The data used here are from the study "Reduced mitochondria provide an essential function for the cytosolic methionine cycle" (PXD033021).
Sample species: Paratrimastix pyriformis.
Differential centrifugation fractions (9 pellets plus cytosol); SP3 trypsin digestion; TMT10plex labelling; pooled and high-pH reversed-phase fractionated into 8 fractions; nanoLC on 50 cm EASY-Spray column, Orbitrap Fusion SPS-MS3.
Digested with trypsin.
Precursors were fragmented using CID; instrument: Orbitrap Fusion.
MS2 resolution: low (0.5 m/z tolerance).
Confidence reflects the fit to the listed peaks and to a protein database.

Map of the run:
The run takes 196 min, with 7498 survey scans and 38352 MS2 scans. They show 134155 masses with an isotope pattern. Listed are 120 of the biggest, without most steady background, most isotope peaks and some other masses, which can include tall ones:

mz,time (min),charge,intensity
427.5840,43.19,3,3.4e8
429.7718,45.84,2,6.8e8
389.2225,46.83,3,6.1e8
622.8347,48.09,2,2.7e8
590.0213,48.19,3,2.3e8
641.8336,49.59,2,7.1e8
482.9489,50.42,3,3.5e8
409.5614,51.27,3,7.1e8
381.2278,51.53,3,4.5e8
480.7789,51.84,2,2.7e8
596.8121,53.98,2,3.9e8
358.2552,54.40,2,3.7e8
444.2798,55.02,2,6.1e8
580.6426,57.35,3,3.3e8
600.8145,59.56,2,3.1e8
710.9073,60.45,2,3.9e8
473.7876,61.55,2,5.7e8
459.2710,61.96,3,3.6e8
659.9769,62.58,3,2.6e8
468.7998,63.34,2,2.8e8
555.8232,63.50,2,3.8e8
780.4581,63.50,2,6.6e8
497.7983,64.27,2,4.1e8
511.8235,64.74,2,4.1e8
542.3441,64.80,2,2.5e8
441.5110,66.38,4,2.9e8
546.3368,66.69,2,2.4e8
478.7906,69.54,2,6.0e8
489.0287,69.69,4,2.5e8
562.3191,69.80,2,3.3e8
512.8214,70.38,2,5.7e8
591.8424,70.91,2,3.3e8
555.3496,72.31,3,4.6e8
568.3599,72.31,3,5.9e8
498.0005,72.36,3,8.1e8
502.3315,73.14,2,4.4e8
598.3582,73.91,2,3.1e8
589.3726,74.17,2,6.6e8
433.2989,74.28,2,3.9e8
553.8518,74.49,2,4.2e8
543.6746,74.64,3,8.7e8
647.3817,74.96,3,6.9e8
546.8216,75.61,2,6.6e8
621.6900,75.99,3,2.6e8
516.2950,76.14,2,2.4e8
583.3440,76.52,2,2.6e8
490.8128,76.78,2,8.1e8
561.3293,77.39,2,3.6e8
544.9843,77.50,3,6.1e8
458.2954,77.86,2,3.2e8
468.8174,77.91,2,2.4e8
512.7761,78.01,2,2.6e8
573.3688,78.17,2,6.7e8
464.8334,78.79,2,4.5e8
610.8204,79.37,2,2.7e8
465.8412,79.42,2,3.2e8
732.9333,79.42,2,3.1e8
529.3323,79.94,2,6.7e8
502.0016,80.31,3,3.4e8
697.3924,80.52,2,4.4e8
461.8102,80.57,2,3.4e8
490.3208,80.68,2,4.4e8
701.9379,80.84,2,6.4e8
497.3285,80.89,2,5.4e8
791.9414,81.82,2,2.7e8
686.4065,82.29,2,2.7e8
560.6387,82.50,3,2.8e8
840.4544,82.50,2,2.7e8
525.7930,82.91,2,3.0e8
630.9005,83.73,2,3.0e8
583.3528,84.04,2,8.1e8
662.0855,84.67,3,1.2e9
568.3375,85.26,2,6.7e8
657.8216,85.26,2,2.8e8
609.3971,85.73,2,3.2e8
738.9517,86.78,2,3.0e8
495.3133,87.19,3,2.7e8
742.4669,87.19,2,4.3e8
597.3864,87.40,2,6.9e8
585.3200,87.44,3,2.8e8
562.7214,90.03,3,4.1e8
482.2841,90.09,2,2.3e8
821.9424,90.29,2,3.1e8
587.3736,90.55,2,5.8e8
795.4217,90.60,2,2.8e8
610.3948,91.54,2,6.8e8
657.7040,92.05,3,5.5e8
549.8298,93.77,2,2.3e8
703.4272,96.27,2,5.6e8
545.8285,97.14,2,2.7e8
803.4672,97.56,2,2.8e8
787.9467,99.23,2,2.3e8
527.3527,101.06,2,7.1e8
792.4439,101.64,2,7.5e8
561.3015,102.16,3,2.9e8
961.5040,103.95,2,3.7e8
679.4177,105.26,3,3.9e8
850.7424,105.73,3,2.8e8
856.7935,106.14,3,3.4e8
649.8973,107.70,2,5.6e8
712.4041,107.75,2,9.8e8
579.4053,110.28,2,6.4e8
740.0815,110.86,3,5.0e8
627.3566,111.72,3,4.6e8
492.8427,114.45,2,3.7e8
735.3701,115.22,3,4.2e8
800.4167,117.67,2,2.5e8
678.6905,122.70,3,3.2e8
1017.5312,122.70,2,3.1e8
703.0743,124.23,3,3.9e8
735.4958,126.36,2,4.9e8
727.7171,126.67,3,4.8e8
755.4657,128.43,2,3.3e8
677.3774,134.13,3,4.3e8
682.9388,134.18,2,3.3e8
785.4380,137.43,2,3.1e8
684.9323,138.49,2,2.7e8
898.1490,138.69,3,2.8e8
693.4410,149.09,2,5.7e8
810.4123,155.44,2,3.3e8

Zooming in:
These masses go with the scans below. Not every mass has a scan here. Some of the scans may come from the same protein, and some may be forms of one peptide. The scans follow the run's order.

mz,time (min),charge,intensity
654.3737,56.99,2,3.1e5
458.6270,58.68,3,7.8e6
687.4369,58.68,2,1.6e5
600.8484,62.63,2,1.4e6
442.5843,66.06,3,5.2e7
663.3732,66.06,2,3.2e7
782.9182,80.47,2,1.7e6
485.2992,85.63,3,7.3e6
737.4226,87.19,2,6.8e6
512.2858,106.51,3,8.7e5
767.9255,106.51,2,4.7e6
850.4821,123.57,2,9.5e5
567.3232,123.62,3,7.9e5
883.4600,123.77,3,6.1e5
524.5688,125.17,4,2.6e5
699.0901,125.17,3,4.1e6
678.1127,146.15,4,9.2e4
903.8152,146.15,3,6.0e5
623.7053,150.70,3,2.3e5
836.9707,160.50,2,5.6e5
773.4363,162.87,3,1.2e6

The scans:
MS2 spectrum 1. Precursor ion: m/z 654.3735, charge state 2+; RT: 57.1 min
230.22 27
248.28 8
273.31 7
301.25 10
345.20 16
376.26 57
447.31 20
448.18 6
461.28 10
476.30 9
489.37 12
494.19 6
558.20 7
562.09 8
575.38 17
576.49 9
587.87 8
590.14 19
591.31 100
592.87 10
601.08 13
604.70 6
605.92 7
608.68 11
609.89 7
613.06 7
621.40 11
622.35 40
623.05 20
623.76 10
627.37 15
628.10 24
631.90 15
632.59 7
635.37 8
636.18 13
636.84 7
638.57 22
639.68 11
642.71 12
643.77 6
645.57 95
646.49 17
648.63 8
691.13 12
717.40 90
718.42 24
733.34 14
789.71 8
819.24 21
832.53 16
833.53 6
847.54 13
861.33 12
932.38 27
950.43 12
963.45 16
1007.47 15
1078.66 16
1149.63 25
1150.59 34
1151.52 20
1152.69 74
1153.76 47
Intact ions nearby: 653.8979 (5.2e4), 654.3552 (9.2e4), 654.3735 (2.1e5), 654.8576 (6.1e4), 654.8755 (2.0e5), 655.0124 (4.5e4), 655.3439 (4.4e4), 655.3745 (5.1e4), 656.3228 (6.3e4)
Peak assignments: y1 +K[TMT6plex] = 376.26; y2 +L = 489.37; y5 +ETQ = 847.54; y6 +C[Carbamidomethyl] = 1007.47; b1 +[TMT6plex]-A = 301.25; b2 +C[Carbamidomethyl] = 461.28; b3 +E = 590.14; b4 +T = 691.13; b5 +Q = 819.24; b6 +L = 932.38; a1 = 273.31; a3 = 562.09; parent-18^2 = 645.57
Best hit: [TMT6plex]-AC[Carbamidomethyl]ETQLK[TMT6plex] (confidence 85%)
From: Cilia- and flagella-associated protein 206 (PAPYR_5537, A0ABQ8UH55)

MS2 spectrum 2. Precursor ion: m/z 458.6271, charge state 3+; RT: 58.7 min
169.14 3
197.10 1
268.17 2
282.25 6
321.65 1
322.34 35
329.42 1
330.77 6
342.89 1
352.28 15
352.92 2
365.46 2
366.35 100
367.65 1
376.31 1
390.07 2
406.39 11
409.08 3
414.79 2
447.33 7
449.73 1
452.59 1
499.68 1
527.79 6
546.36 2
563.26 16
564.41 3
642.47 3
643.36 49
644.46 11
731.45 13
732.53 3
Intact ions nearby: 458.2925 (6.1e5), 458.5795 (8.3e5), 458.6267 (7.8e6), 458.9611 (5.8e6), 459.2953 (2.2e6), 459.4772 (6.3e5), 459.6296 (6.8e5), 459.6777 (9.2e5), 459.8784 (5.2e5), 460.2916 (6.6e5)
Peak assignments: y2 +AK[TMT6plex] = 447.33; y4 +PV = 643.36; y4^2 = 322.34; y6^2 +PA = 406.39; b3 +[TMT6plex]-VPH = 563.26; b3^2 = 282.25; b4^2 +P = 330.77; b5 +A = 731.45; b5^2 = 366.35; b4-18 = 642.47; b3+i = 564.41; y4+i = 644.46; b5+i = 732.53
Best hit: [TMT6plex]-VPHPAPVAK[TMT6plex] (confidence 99%)
From: Formimidoyltransferase-cyclodeaminase (PAPYR_10839, A0ABQ8U6W1)

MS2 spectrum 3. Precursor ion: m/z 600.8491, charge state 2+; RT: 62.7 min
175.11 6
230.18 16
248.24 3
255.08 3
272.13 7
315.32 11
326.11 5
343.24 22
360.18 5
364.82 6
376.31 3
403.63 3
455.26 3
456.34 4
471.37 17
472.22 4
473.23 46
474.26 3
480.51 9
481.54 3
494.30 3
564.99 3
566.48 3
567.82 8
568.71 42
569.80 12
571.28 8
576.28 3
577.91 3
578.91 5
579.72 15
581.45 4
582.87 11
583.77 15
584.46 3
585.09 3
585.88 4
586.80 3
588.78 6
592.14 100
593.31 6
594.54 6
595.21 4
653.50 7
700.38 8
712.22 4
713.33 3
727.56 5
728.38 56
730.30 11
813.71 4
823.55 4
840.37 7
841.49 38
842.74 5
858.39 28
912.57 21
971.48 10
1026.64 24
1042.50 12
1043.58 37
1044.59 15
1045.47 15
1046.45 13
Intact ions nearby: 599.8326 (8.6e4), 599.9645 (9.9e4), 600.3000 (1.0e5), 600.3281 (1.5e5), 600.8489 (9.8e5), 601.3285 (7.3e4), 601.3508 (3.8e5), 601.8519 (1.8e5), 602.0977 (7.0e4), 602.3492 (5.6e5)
Peak assignments: y1 +R = 175.11; y3 +AN = 360.18; y4 +L = 473.23; y6 +QE = 730.30; y7 +Q = 858.39; b1 +[TMT6plex]-L = 343.24; b2 +Q = 471.37; b4 +QE = 728.38; b5 +L = 841.49; b6 +A = 912.57; b7 +N = 1026.64; y2-17 = 272.13; y4-18 = 455.26; y4-17 = 456.34; y7-18 = 840.37; b3-18 = 581.45; b5-18 = 823.55; a1 = 315.32; a3 = 571.28; a4 = 700.38; parent-18^2 = 592.14; b2+i = 472.22; y4+i = 474.26
Best hit: [TMT6plex]-LQQELANR (confidence 99%)
From: Cilia- and flagella-associated protein 206 (PAPYR_5537, A0ABQ8UH55)

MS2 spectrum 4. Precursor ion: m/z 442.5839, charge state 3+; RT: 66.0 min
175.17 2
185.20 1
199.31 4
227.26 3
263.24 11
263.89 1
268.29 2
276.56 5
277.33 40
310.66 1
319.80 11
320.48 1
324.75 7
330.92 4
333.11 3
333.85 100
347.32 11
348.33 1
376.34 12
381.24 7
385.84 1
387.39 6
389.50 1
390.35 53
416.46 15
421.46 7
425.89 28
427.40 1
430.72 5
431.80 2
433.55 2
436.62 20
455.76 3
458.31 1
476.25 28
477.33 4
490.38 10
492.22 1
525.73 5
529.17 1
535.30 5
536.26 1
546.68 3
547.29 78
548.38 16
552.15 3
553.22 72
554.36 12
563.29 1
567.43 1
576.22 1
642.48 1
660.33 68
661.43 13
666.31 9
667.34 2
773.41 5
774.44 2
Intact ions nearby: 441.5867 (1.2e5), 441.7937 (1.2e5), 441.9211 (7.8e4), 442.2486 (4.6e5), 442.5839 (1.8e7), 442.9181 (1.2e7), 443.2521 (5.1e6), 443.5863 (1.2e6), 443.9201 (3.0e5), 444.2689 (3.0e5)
Peak assignments: y3 +ATR = 347.32; y4 +E = 476.25; y5 +A = 547.29; y6 +L = 660.33; y6^2 = 330.92; y7 +L = 773.41; y7^2 = 387.39; y8^2 +H = 455.76; b3 +[TMT6plex]-ADH = 553.22; b3^2 = 277.33; b4 +L = 666.31; b4^2 = 333.85; b5^2 +L = 390.35; b6^2 +A = 425.89; b7^2 +E = 490.38; b8^2 +A = 525.73; b3-18 = 535.30; b5-18^2 = 381.24; parent-18^3 = 436.62; y4+i = 477.33; b3-18+i = 536.26; y5+i = 548.38; b3+i = 554.36; y6+i = 661.43; b4+i = 667.34; y7+i = 774.44
Best hit: [TMT6plex]-ADHLLAEATR (confidence 99%)
From: Formimidoyltransferase-cyclodeaminase (PAPYR_10839, A0ABQ8U6W1)

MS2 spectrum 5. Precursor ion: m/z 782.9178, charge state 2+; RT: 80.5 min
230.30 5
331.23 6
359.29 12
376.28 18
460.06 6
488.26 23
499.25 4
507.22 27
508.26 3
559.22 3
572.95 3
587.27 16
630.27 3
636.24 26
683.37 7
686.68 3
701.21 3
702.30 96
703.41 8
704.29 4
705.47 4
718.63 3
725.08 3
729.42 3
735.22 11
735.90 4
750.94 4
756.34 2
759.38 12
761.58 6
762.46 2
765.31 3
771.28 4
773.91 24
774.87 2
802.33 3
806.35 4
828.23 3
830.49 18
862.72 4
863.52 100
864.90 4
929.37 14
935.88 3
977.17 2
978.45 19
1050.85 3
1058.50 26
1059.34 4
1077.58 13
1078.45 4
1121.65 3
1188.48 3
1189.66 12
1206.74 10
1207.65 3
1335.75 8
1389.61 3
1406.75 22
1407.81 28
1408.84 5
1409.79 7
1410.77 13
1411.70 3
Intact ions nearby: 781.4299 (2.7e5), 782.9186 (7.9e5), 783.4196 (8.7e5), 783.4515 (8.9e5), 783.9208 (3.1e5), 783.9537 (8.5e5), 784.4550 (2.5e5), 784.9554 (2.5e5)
Peak assignments: y1 +K[TMT6plex] = 376.28; y2 +M = 507.22; y3 +E = 636.24; y4 +V = 735.22; y5 +A = 806.35; y6 +G = 863.52; y7 +D = 978.45; y8 +V = 1077.58; y9 +E = 1206.74; b1 +[TMT6plex]-E = 359.29; b2 +E = 488.26; b3 +V = 587.27; b4 +D = 702.30; b5 +G = 759.38; b6 +A = 830.49; b7 +V = 929.37; b8 +E = 1058.50; y9-18 = 1188.48; a1 = 331.23; a3 = 559.22; b9 or y9-17 = 1189.66; parent-18^2 = 773.91; y2+i = 508.26; b4+i = 703.41; b8+i = 1059.34; y8+i = 1078.45; y9+i = 1207.65
Best hit: [TMT6plex]-EEVDGAVEMK[TMT6plex] (confidence 99%)
From: Exoskeleton protein RP43 (PAPYR_3581, A0ABQ8UP16)

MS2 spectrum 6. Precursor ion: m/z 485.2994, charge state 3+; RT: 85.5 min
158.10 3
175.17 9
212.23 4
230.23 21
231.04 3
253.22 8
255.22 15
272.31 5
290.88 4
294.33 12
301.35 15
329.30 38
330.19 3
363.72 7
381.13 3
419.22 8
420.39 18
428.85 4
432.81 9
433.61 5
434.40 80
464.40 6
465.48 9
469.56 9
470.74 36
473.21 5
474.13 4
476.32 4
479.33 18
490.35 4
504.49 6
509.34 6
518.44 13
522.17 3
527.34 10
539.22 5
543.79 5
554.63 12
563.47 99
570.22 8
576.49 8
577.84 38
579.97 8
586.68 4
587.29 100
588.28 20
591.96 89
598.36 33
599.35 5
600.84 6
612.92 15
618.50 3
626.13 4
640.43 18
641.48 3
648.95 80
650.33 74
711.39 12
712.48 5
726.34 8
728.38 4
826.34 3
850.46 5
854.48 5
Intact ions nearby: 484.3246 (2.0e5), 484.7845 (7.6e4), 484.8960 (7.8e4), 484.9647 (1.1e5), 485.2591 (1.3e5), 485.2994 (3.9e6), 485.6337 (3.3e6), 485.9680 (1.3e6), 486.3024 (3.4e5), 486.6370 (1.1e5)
Peak assignments: y1 +R = 175.17; y2 +P = 272.31; y3 +F = 419.22; y4 +A = 490.35; y5 +P = 587.29; y5^2 = 294.33; y7^2 +LR = 428.85; y8^2 +A = 464.40; y10^2 +PT = 563.47; b1 +[TMT6plex]-V = 329.30; b3 +PT = 527.34; b4 +A = 598.36; b5 +L = 711.39; b6^2 +R = 434.40; b8^2 +PA = 518.44; b9^2 +F = 591.96; b10^2 +P = 640.43; y1-17 = 158.10; y4-17 = 473.21; parent-18^3 = 479.33; y5+i = 588.28; b4+i = 599.35; b5+i = 712.48
Best hit: [TMT6plex]-VPTALRPAFPR (confidence 99%)
From: AP-3 complex subunit delta (PAPYR_1973, A0ABQ9YMM5)

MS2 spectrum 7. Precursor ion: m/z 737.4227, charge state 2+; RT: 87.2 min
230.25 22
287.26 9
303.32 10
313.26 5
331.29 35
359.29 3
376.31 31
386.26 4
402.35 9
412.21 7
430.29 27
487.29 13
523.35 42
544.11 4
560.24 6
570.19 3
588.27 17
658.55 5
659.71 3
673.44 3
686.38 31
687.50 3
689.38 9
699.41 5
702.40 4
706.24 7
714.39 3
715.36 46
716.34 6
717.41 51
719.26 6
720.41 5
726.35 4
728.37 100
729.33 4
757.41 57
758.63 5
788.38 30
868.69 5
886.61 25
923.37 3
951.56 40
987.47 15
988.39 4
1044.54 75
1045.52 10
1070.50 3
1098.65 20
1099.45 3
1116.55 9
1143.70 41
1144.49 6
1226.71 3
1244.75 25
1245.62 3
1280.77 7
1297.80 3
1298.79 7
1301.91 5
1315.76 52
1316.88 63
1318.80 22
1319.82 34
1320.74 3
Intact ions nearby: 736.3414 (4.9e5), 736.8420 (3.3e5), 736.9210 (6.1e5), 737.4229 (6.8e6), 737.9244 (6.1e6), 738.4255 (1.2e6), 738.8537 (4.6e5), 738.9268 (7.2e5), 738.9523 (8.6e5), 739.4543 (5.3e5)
Peak assignments: y1 +K[TMT6plex] = 376.31; y2 +F = 523.35; y3 +Y = 686.38; y4 +A = 757.41; y5 +E = 886.61; y6 +T = 987.47; y7 +G = 1044.54; y8 +V = 1143.70; b1 +[TMT6plex]-T = 331.29; b2 +V = 430.29; b3 +G = 487.29; b4 +T = 588.27; b5 +E = 717.41; b6 +A = 788.38; b7 +Y = 951.56; b8 +F = 1098.65; y1-17 = 359.29; b2-18 = 412.21; b5-18 = 699.41; a1 = 303.32; a2 = 402.35; a5 = 689.38; a8 = 1070.50; parent-18^2 = 728.37; y3+i = 687.50; y6+i = 988.39; y7+i = 1045.52; b8+i = 1099.45
Best hit: [TMT6plex]-TVGTEAYFK[TMT6plex] (confidence 99%)
From: Vacuolar membrane protease (PAPYR_10129, A0ABQ8U994)

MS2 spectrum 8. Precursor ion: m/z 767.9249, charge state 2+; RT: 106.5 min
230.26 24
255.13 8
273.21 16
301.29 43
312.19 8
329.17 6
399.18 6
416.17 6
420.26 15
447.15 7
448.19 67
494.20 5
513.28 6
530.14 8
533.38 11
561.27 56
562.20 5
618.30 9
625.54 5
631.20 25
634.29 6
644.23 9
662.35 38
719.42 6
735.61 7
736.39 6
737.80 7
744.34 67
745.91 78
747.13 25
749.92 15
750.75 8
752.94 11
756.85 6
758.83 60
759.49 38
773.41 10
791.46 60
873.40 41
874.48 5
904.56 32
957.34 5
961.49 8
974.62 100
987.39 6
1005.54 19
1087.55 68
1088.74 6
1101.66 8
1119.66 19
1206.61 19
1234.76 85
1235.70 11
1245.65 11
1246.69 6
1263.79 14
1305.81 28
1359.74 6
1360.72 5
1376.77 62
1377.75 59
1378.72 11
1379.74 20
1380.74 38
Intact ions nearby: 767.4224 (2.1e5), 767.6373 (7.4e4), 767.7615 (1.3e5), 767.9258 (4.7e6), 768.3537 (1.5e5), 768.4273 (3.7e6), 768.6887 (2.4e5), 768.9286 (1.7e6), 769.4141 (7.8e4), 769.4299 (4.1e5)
Peak assignments: y3 +GPR = 329.17; y4 +S = 416.17; y5 +N = 530.14; y6 +T = 631.20; y7 +I = 744.34; y8 +E = 873.40; y9 +T = 974.62; y10 +L = 1087.55; y11 +F = 1234.76; y11^2 = 618.30; b1 +[TMT6plex]-A = 301.29; b2 +F = 448.19; b3 +L = 561.27; b4 +T = 662.35; b5 +E = 791.46; b6 +I = 904.56; b7 +T = 1005.54; b8 +N = 1119.66; b9 +S = 1206.61; b10 +G = 1263.79; y2-17 = 255.13; y3-17 = 312.19; y4-17 = 399.18; y5-17 = 513.28; y9-17 = 957.34; b4-18 = 644.23; b5-18 = 773.41; b7-18 = 987.39; b8-18 = 1101.66; b10-18 = 1245.65; a1 = 273.21; a2 = 420.26; a3 = 533.38; a4 = 634.29; parent-18^2 = 758.83; b3+i = 562.20; y8+i = 874.48; y10+i = 1088.74; y11+i = 1235.70
Best hit: [TMT6plex]-AFLTEITNSGPR (confidence 99%)
From: Vacuolar membrane protease (PAPYR_10129, A0ABQ8U994)

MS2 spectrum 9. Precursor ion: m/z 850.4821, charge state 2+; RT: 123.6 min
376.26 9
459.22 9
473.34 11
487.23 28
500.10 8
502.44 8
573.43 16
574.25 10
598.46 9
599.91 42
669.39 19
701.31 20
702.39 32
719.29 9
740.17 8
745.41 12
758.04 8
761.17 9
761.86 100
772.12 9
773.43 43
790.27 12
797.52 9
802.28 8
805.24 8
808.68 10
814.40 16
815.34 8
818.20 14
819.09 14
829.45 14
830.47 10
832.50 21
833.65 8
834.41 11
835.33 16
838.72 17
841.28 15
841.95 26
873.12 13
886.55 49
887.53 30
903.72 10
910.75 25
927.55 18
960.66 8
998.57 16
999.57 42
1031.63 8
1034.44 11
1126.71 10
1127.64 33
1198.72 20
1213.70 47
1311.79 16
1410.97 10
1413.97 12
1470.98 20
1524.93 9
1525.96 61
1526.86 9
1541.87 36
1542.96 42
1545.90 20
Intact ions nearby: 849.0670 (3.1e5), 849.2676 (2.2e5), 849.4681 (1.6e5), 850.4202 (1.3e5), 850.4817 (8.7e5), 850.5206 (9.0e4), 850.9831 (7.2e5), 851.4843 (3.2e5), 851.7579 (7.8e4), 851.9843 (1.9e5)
Peak assignments: y4 = 502.44; y5 +A = 573.43; y6 +Q = 701.31; y7 +L = 814.40; y8 +L = 927.55; y9 +A = 998.57; y9^2 = 500.10; y10 +Q = 1126.71; y11 +S = 1213.70; y13 +AE = 1413.97; b3 +[TMT6plex]-GAE = 487.23; b5 +SQ = 702.39; b6 +A = 773.43; b7 +L = 886.55; b8 +L = 999.57; b9 +Q = 1127.64; b10 +A = 1198.72; b11 +L = 1311.79; b12 +V = 1410.97; b13 +D = 1525.96; y7-17 = 797.52; a3 = 459.22; a6 = 745.41; y7+i = 815.34; b7+i = 887.53; b13+i = 1526.86
Best hit: [TMT6plex]-GAESQALLQALVDR (confidence 99%)
From: Exoskeleton protein RP43 (PAPYR_3581, A0ABQ8UP16)

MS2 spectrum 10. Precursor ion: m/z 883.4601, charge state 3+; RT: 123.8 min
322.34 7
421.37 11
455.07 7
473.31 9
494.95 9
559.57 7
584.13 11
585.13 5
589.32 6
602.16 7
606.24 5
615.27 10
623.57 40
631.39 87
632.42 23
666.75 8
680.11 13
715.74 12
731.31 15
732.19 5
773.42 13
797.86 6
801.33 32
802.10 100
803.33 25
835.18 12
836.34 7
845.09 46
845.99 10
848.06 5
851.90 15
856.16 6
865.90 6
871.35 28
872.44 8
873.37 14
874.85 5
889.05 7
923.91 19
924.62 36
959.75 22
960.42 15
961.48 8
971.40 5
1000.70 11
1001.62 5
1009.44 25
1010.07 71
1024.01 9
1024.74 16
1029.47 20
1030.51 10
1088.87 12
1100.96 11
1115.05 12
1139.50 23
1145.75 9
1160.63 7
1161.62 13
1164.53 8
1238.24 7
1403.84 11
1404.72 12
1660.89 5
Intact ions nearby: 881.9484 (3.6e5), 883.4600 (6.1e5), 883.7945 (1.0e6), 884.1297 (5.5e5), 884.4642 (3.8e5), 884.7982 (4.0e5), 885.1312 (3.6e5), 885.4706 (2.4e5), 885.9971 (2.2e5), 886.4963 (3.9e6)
Peak assignments: y2 +FR = 322.34; y3 +V = 421.37; y5 +PI = 631.39; y6^2 +K[TMT6plex] = 494.95; y7^2 +E = 559.57; y8^2 +Q = 623.57; y9^2 +I = 680.11; y11^2 +DA = 773.42; y12^2 +G = 801.33; y13^2 +S = 845.09; y15^2 +AS = 923.91; y16^2 +A = 959.75; y17^2 +E = 1024.01; y18^2 +E = 1088.87; y19^2 +T = 1139.50; b4 = 473.31; b5 +E = 602.16; b6 +E = 731.31; b8 +AA = 873.37; b9 +S = 960.42; b16 = 1660.89; b17^2 +K[TMT6plex] = 1009.44; b19^2 +PI = 1115.05; b20^2 +V = 1164.53; b10-18 = 1029.47; b17-18^2 = 1000.70; y5+i = 632.42; b6+i = 732.19; b9+i = 961.48; b10-18+i = 1030.51
Best hit: [Acetyl]-SEITEEAASSGDAIQEK[TMT6plex]PIVFR (confidence 99%)
From: Cwf18 pre-mRNA splicing factor (PAPYR_4573, A0ABQ8UQ91)

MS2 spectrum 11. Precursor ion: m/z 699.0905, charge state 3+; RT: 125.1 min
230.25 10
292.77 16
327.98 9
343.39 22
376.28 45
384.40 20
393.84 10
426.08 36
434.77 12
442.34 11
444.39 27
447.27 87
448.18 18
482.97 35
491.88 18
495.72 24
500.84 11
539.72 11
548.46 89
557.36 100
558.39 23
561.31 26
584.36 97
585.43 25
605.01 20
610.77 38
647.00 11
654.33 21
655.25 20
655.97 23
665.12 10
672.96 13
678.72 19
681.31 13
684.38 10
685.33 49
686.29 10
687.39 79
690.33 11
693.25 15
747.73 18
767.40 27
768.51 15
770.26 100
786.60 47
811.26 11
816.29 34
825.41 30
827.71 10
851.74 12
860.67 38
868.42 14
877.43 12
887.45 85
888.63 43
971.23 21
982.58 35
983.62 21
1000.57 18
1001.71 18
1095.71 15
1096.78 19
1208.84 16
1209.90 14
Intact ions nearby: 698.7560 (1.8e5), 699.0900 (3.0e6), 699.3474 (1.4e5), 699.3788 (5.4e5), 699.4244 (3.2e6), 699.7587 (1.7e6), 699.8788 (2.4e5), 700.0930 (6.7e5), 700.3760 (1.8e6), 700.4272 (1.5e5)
Peak assignments: y1 +K[TMT6plex] = 376.28; y2 +A = 447.27; y3 +H = 584.36; y3^2 = 292.77; y4 +T = 685.33; y5 +T = 786.60; y5^2 = 393.84; y6 +T = 887.45; y6^2 = 444.39; y7 +I = 1000.57; y7^2 = 500.84; y10^2 +TNL = 665.12; y12^2 +PL = 770.26; y13^2 +D = 827.71; b2 +[TMT6plex]-LV = 442.34; b4 +DP = 654.33; b5 +L = 767.40; b7 +TN = 982.58; b8^2 +L = 548.46; b9 +I = 1208.84; b9^2 = 605.01; b14^2 = 860.67; b7-18^2 = 482.97; y4^2 or b1 = 343.39; b7^2 or y7-18^2 = 491.88; b3 or y8^2 = 557.36; b8 or y8-18 = 1095.71; parent-18^3 = 693.25; y2+i = 448.18; y3+i = 585.43; y4+i = 686.29; b5+i = 768.51; y6+i = 888.63; b7+i = 983.62; b9+i = 1209.90
Best hit: [TMT6plex]-LVDPLTNLITTTHAK[TMT6plex] (confidence 99%)
From: AP-3 complex subunit delta (PAPYR_1973, A0ABQ9YMM5)

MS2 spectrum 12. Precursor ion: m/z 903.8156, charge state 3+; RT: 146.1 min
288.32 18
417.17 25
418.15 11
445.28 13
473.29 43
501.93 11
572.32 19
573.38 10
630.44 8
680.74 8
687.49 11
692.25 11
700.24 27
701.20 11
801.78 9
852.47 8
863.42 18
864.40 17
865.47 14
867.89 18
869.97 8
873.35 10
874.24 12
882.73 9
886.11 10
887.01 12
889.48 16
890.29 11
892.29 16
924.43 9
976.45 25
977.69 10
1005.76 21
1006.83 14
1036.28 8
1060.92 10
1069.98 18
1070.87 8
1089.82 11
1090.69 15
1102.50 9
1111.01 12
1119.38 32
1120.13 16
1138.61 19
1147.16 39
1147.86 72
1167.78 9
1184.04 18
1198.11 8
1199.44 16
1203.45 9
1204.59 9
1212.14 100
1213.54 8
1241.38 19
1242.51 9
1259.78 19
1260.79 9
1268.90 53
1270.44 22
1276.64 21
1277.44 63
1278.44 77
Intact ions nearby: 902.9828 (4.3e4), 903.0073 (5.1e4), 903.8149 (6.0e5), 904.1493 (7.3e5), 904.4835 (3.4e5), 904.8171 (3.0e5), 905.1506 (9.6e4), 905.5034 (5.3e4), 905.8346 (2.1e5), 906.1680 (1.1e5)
Peak assignments: y2 +LR = 288.32; y3 +E = 417.17; y5 +K[TMT6plex]D = 889.48; y6^2 +I = 501.93; y8 +QE = 1259.78; y8^2 = 630.44; y12^2 = 867.89; y13^2 +I = 924.43; y14^2 +Y = 1005.76; y15^2 +Q = 1069.98; y16^2 +V = 1119.38; y17^2 +E = 1184.04; b2 +[TMT6plex]-NE = 473.29; b3 +V = 572.32; b4 +Q = 700.24; b5 +Y = 863.42; b6 +I = 976.45; b7 +N = 1090.69; b14^2 = 1089.82; b15^2 +D = 1147.16; a2 or y5^2 = 445.28; b4+i = 701.20; y5+i = 890.29; y8+i = 1260.79
Best hit: [TMT6plex]-NEVQYINSC[Carbamidomethyl]IQEIK[TMT6plex]DELR (confidence 99%)
From: AP-3 complex subunit delta (PAPYR_1973, A0ABQ9YMM5)

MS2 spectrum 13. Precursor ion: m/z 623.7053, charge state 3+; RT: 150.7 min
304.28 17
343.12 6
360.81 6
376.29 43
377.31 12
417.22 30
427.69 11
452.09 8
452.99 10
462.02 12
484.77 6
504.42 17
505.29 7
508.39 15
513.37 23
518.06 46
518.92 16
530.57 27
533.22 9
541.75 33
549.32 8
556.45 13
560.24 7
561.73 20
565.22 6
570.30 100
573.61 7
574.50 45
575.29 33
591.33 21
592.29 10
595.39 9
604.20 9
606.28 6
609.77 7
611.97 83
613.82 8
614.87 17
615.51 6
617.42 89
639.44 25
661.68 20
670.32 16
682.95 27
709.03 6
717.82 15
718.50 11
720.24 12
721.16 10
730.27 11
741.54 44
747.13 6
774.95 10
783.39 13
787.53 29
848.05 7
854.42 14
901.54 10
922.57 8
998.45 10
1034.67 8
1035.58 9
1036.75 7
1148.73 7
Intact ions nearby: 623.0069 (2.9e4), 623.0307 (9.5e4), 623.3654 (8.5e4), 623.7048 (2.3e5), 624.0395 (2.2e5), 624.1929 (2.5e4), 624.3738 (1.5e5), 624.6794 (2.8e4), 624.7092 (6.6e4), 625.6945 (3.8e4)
Peak assignments: y2 +ER = 304.28; y3 +I = 417.22; y5 +SI = 617.42; y7 +GL = 787.53; y8 +N = 901.54; y9^2 +N = 508.39; y10^2 +L = 565.22; b3 +[TMT6plex]-LAV = 513.37; b5 +LD = 741.54; b7^2 +LN = 484.77; b8^2 +N = 541.75; b9^2 +G = 570.30; b13^2 = 783.39; b14^2 +E = 848.05; b11-18^2 = 661.68
Best hit: [TMT6plex]-LAVLDLNNGLSIIER (confidence 99%)
From: Exoskeleton protein RP43 (PAPYR_3581, A0ABQ8UP16)

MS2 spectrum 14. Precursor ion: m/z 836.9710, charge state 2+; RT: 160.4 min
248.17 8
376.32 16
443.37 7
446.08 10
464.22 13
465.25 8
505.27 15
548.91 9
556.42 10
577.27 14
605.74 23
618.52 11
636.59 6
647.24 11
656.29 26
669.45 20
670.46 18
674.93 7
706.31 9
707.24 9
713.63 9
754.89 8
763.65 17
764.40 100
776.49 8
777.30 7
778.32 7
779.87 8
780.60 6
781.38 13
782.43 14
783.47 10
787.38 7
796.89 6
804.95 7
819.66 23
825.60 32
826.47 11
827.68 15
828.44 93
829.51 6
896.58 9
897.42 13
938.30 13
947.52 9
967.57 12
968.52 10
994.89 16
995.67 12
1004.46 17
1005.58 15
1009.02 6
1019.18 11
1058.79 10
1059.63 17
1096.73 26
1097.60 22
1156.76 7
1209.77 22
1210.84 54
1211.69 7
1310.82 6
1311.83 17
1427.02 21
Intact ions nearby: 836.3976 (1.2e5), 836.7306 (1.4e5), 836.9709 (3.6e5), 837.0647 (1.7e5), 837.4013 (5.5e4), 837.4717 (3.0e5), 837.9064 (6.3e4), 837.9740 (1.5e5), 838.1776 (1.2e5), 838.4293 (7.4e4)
Peak assignments: y2 +TQ = 248.17; y4 +TD = 464.22; y5 +I = 577.27; y6 +E = 706.31; y9 +NLA = 1004.46; b2 +[TMT6plex]-NV = 443.37; b3 +L = 556.42; b4 +I = 669.45; b5 +N = 783.47; b6 +L = 896.58; b7 +A = 967.57; b8 +E = 1096.73; b9 +I = 1209.77; b10 +T = 1310.82; parent-18^2 = 828.44; b8+i = 1097.60
Best hit: [TMT6plex]-NVLINLAEITDTQ (confidence 99%)
From: Formimidoyltransferase-cyclodeaminase (PAPYR_10839, A0ABQ8U6W1)

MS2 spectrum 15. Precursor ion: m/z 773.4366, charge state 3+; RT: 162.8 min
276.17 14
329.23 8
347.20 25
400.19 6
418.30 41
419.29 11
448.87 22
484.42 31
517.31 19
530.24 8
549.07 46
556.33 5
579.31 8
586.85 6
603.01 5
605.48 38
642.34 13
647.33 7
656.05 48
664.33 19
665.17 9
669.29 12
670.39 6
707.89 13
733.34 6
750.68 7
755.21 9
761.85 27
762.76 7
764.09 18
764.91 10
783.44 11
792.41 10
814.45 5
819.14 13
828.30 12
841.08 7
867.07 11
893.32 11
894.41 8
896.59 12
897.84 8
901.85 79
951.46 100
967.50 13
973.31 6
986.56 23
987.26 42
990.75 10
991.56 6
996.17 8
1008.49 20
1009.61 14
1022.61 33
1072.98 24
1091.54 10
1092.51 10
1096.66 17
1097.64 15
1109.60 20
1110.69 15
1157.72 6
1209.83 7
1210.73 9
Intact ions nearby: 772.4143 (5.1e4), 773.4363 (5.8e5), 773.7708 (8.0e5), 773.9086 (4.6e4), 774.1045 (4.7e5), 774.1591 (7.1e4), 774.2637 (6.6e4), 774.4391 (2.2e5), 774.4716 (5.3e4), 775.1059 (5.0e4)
Against scan 14, this peptide measures about 645.36 Da heavier. The peaks in common include that scan's b3, b5, b6, b7, b8 and b9. Shifted by that mass: scan 14's y4 to 1109.60 (y10 here).
Peak assignments: y2 +TR = 276.17; y3 +A = 347.20; y4 +A = 418.30; y5 +V = 517.31; y6 +F = 664.33; y7 +Q = 792.41; y9 +DT = 1008.49; y10 +T = 1109.60; b3 +[TMT6plex]-NVL = 556.33; b5 +IN = 783.44; b6 +L = 896.59; b7 +A = 967.50; b7^2 = 484.42; b8 +E = 1096.66; b8^2 = 549.07; b9 +I = 1209.83; b9^2 = 605.48; b10^2 +T = 656.05; b12^2 +DT = 764.09; b13^2 +Q = 828.30; b14^2 +F = 901.85; b15^2 +V = 951.46; b16^2 +A = 986.56; y3-18 = 329.23; y4-18 = 400.19; y10-18 = 1091.54; y10-17 = 1092.51; y11-18^2 = 603.01; b13-18^2 = 819.14; y4+i = 419.29; y6+i = 665.17; y9+i = 1009.61; b8+i = 1097.64; y10+i = 1110.69
Best hit: [TMT6plex]-NVLINLAEITDTQFVAATR (confidence 99%)
From: Formimidoyltransferase-cyclodeaminase (PAPYR_10839, A0ABQ8U6W1)

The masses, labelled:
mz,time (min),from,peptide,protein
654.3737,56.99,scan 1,[TMT6plex]-AC[Carbamidomethyl]ETQLK[TMT6plex],Cilia- and flagella-associated protein 206 (A0ABQ8UH55)
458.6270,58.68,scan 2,[TMT6plex]-VPHPAPVAK[TMT6plex],Formimidoyltransferase-cyclodeaminase (A0ABQ8U6W1)
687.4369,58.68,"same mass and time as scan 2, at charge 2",[TMT6plex]-VPHPAPVAK[TMT6plex],Formimidoyltransferase-cyclodeaminase (A0ABQ8U6W1)
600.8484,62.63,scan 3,[TMT6plex]-LQQELANR,Cilia- and flagella-associated protein 206 (A0ABQ8UH55)
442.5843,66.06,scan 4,[TMT6plex]-ADHLLAEATR,Formimidoyltransferase-cyclodeaminase (A0ABQ8U6W1)
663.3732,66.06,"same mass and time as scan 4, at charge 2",[TMT6plex]-ADHLLAEATR,Formimidoyltransferase-cyclodeaminase (A0ABQ8U6W1)
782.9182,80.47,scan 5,[TMT6plex]-EEVDGAVEMK[TMT6plex],Exoskeleton protein RP43 (A0ABQ8UP16)
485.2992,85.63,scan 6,[TMT6plex]-VPTALRPAFPR,AP-3 complex subunit delta (A0ABQ9YMM5)
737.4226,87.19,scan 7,[TMT6plex]-TVGTEAYFK[TMT6plex],Vacuolar membrane protease (A0ABQ8U994)
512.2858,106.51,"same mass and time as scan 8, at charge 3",[TMT6plex]-AFLTEITNSGPR,Vacuolar membrane protease (A0ABQ8U994)
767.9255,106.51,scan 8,[TMT6plex]-AFLTEITNSGPR,Vacuolar membrane protease (A0ABQ8U994)
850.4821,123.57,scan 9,[TMT6plex]-GAESQALLQALVDR,Exoskeleton protein RP43 (A0ABQ8UP16)
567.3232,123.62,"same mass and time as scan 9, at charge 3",[TMT6plex]-GAESQALLQALVDR,Exoskeleton protein RP43 (A0ABQ8UP16)
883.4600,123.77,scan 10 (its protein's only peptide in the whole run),[Acetyl]-SEITEEAASSGDAIQEK[TMT6plex]PIVFR,Cwf18 pre-mRNA splicing factor (A0ABQ8UQ91) (rests on one peptide)
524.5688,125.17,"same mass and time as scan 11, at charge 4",[TMT6plex]-LVDPLTNLITTTHAK[TMT6plex],AP-3 complex subunit delta (A0ABQ9YMM5)
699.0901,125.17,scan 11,[TMT6plex]-LVDPLTNLITTTHAK[TMT6plex],AP-3 complex subunit delta (A0ABQ9YMM5)
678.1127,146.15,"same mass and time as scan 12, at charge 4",[TMT6plex]-NEVQYINSC[Carbamidomethyl]IQEIK[TMT6plex]DELR,AP-3 complex subunit delta (A0ABQ9YMM5)
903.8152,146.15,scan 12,[TMT6plex]-NEVQYINSC[Carbamidomethyl]IQEIK[TMT6plex]DELR,AP-3 complex subunit delta (A0ABQ9YMM5)
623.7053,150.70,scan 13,[TMT6plex]-LAVLDLNNGLSIIER,Exoskeleton protein RP43 (A0ABQ8UP16)
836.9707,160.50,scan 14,[TMT6plex]-NVLINLAEITDTQ,Formimidoyltransferase-cyclodeaminase (A0ABQ8U6W1)
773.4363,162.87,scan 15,[TMT6plex]-NVLINLAEITDTQFVAATR,Formimidoyltransferase-cyclodeaminase (A0ABQ8U6W1)

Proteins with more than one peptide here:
- Scans 1 and 3: 2 peptides of Cilia- and flagella-associated protein 206 (PAPYR_5537, A0ABQ8UH55). These scans cover residues 292-298 and 313-320 of its 652 residues.
- Scans 2, 4, 14 and 15: 4 peptides of Formimidoyltransferase-cyclodeaminase (PAPYR_10839, A0ABQ8U6W1). These scans cover residues 489-507, 510-519 and 532-540 of its 540 residues.
- Scans 5, 9 and 13: 3 peptides of Exoskeleton protein RP43 (PAPYR_3581, A0ABQ8UP16). These scans cover residues 1676-1690, 3431-3444 and 3454-3463 of its 3550 residues.
- Scans 6, 11 and 12: 3 peptides of AP-3 complex subunit delta (PAPYR_1973, A0ABQ9YMM5). These scans cover residues 25-42, 203-213 and 287-301 of its 915 residues.
- Scans 7 and 8: 2 peptides of Vacuolar membrane protease (PAPYR_10129, A0ABQ8U994). These scans cover residues 70-90 of its 984 residues.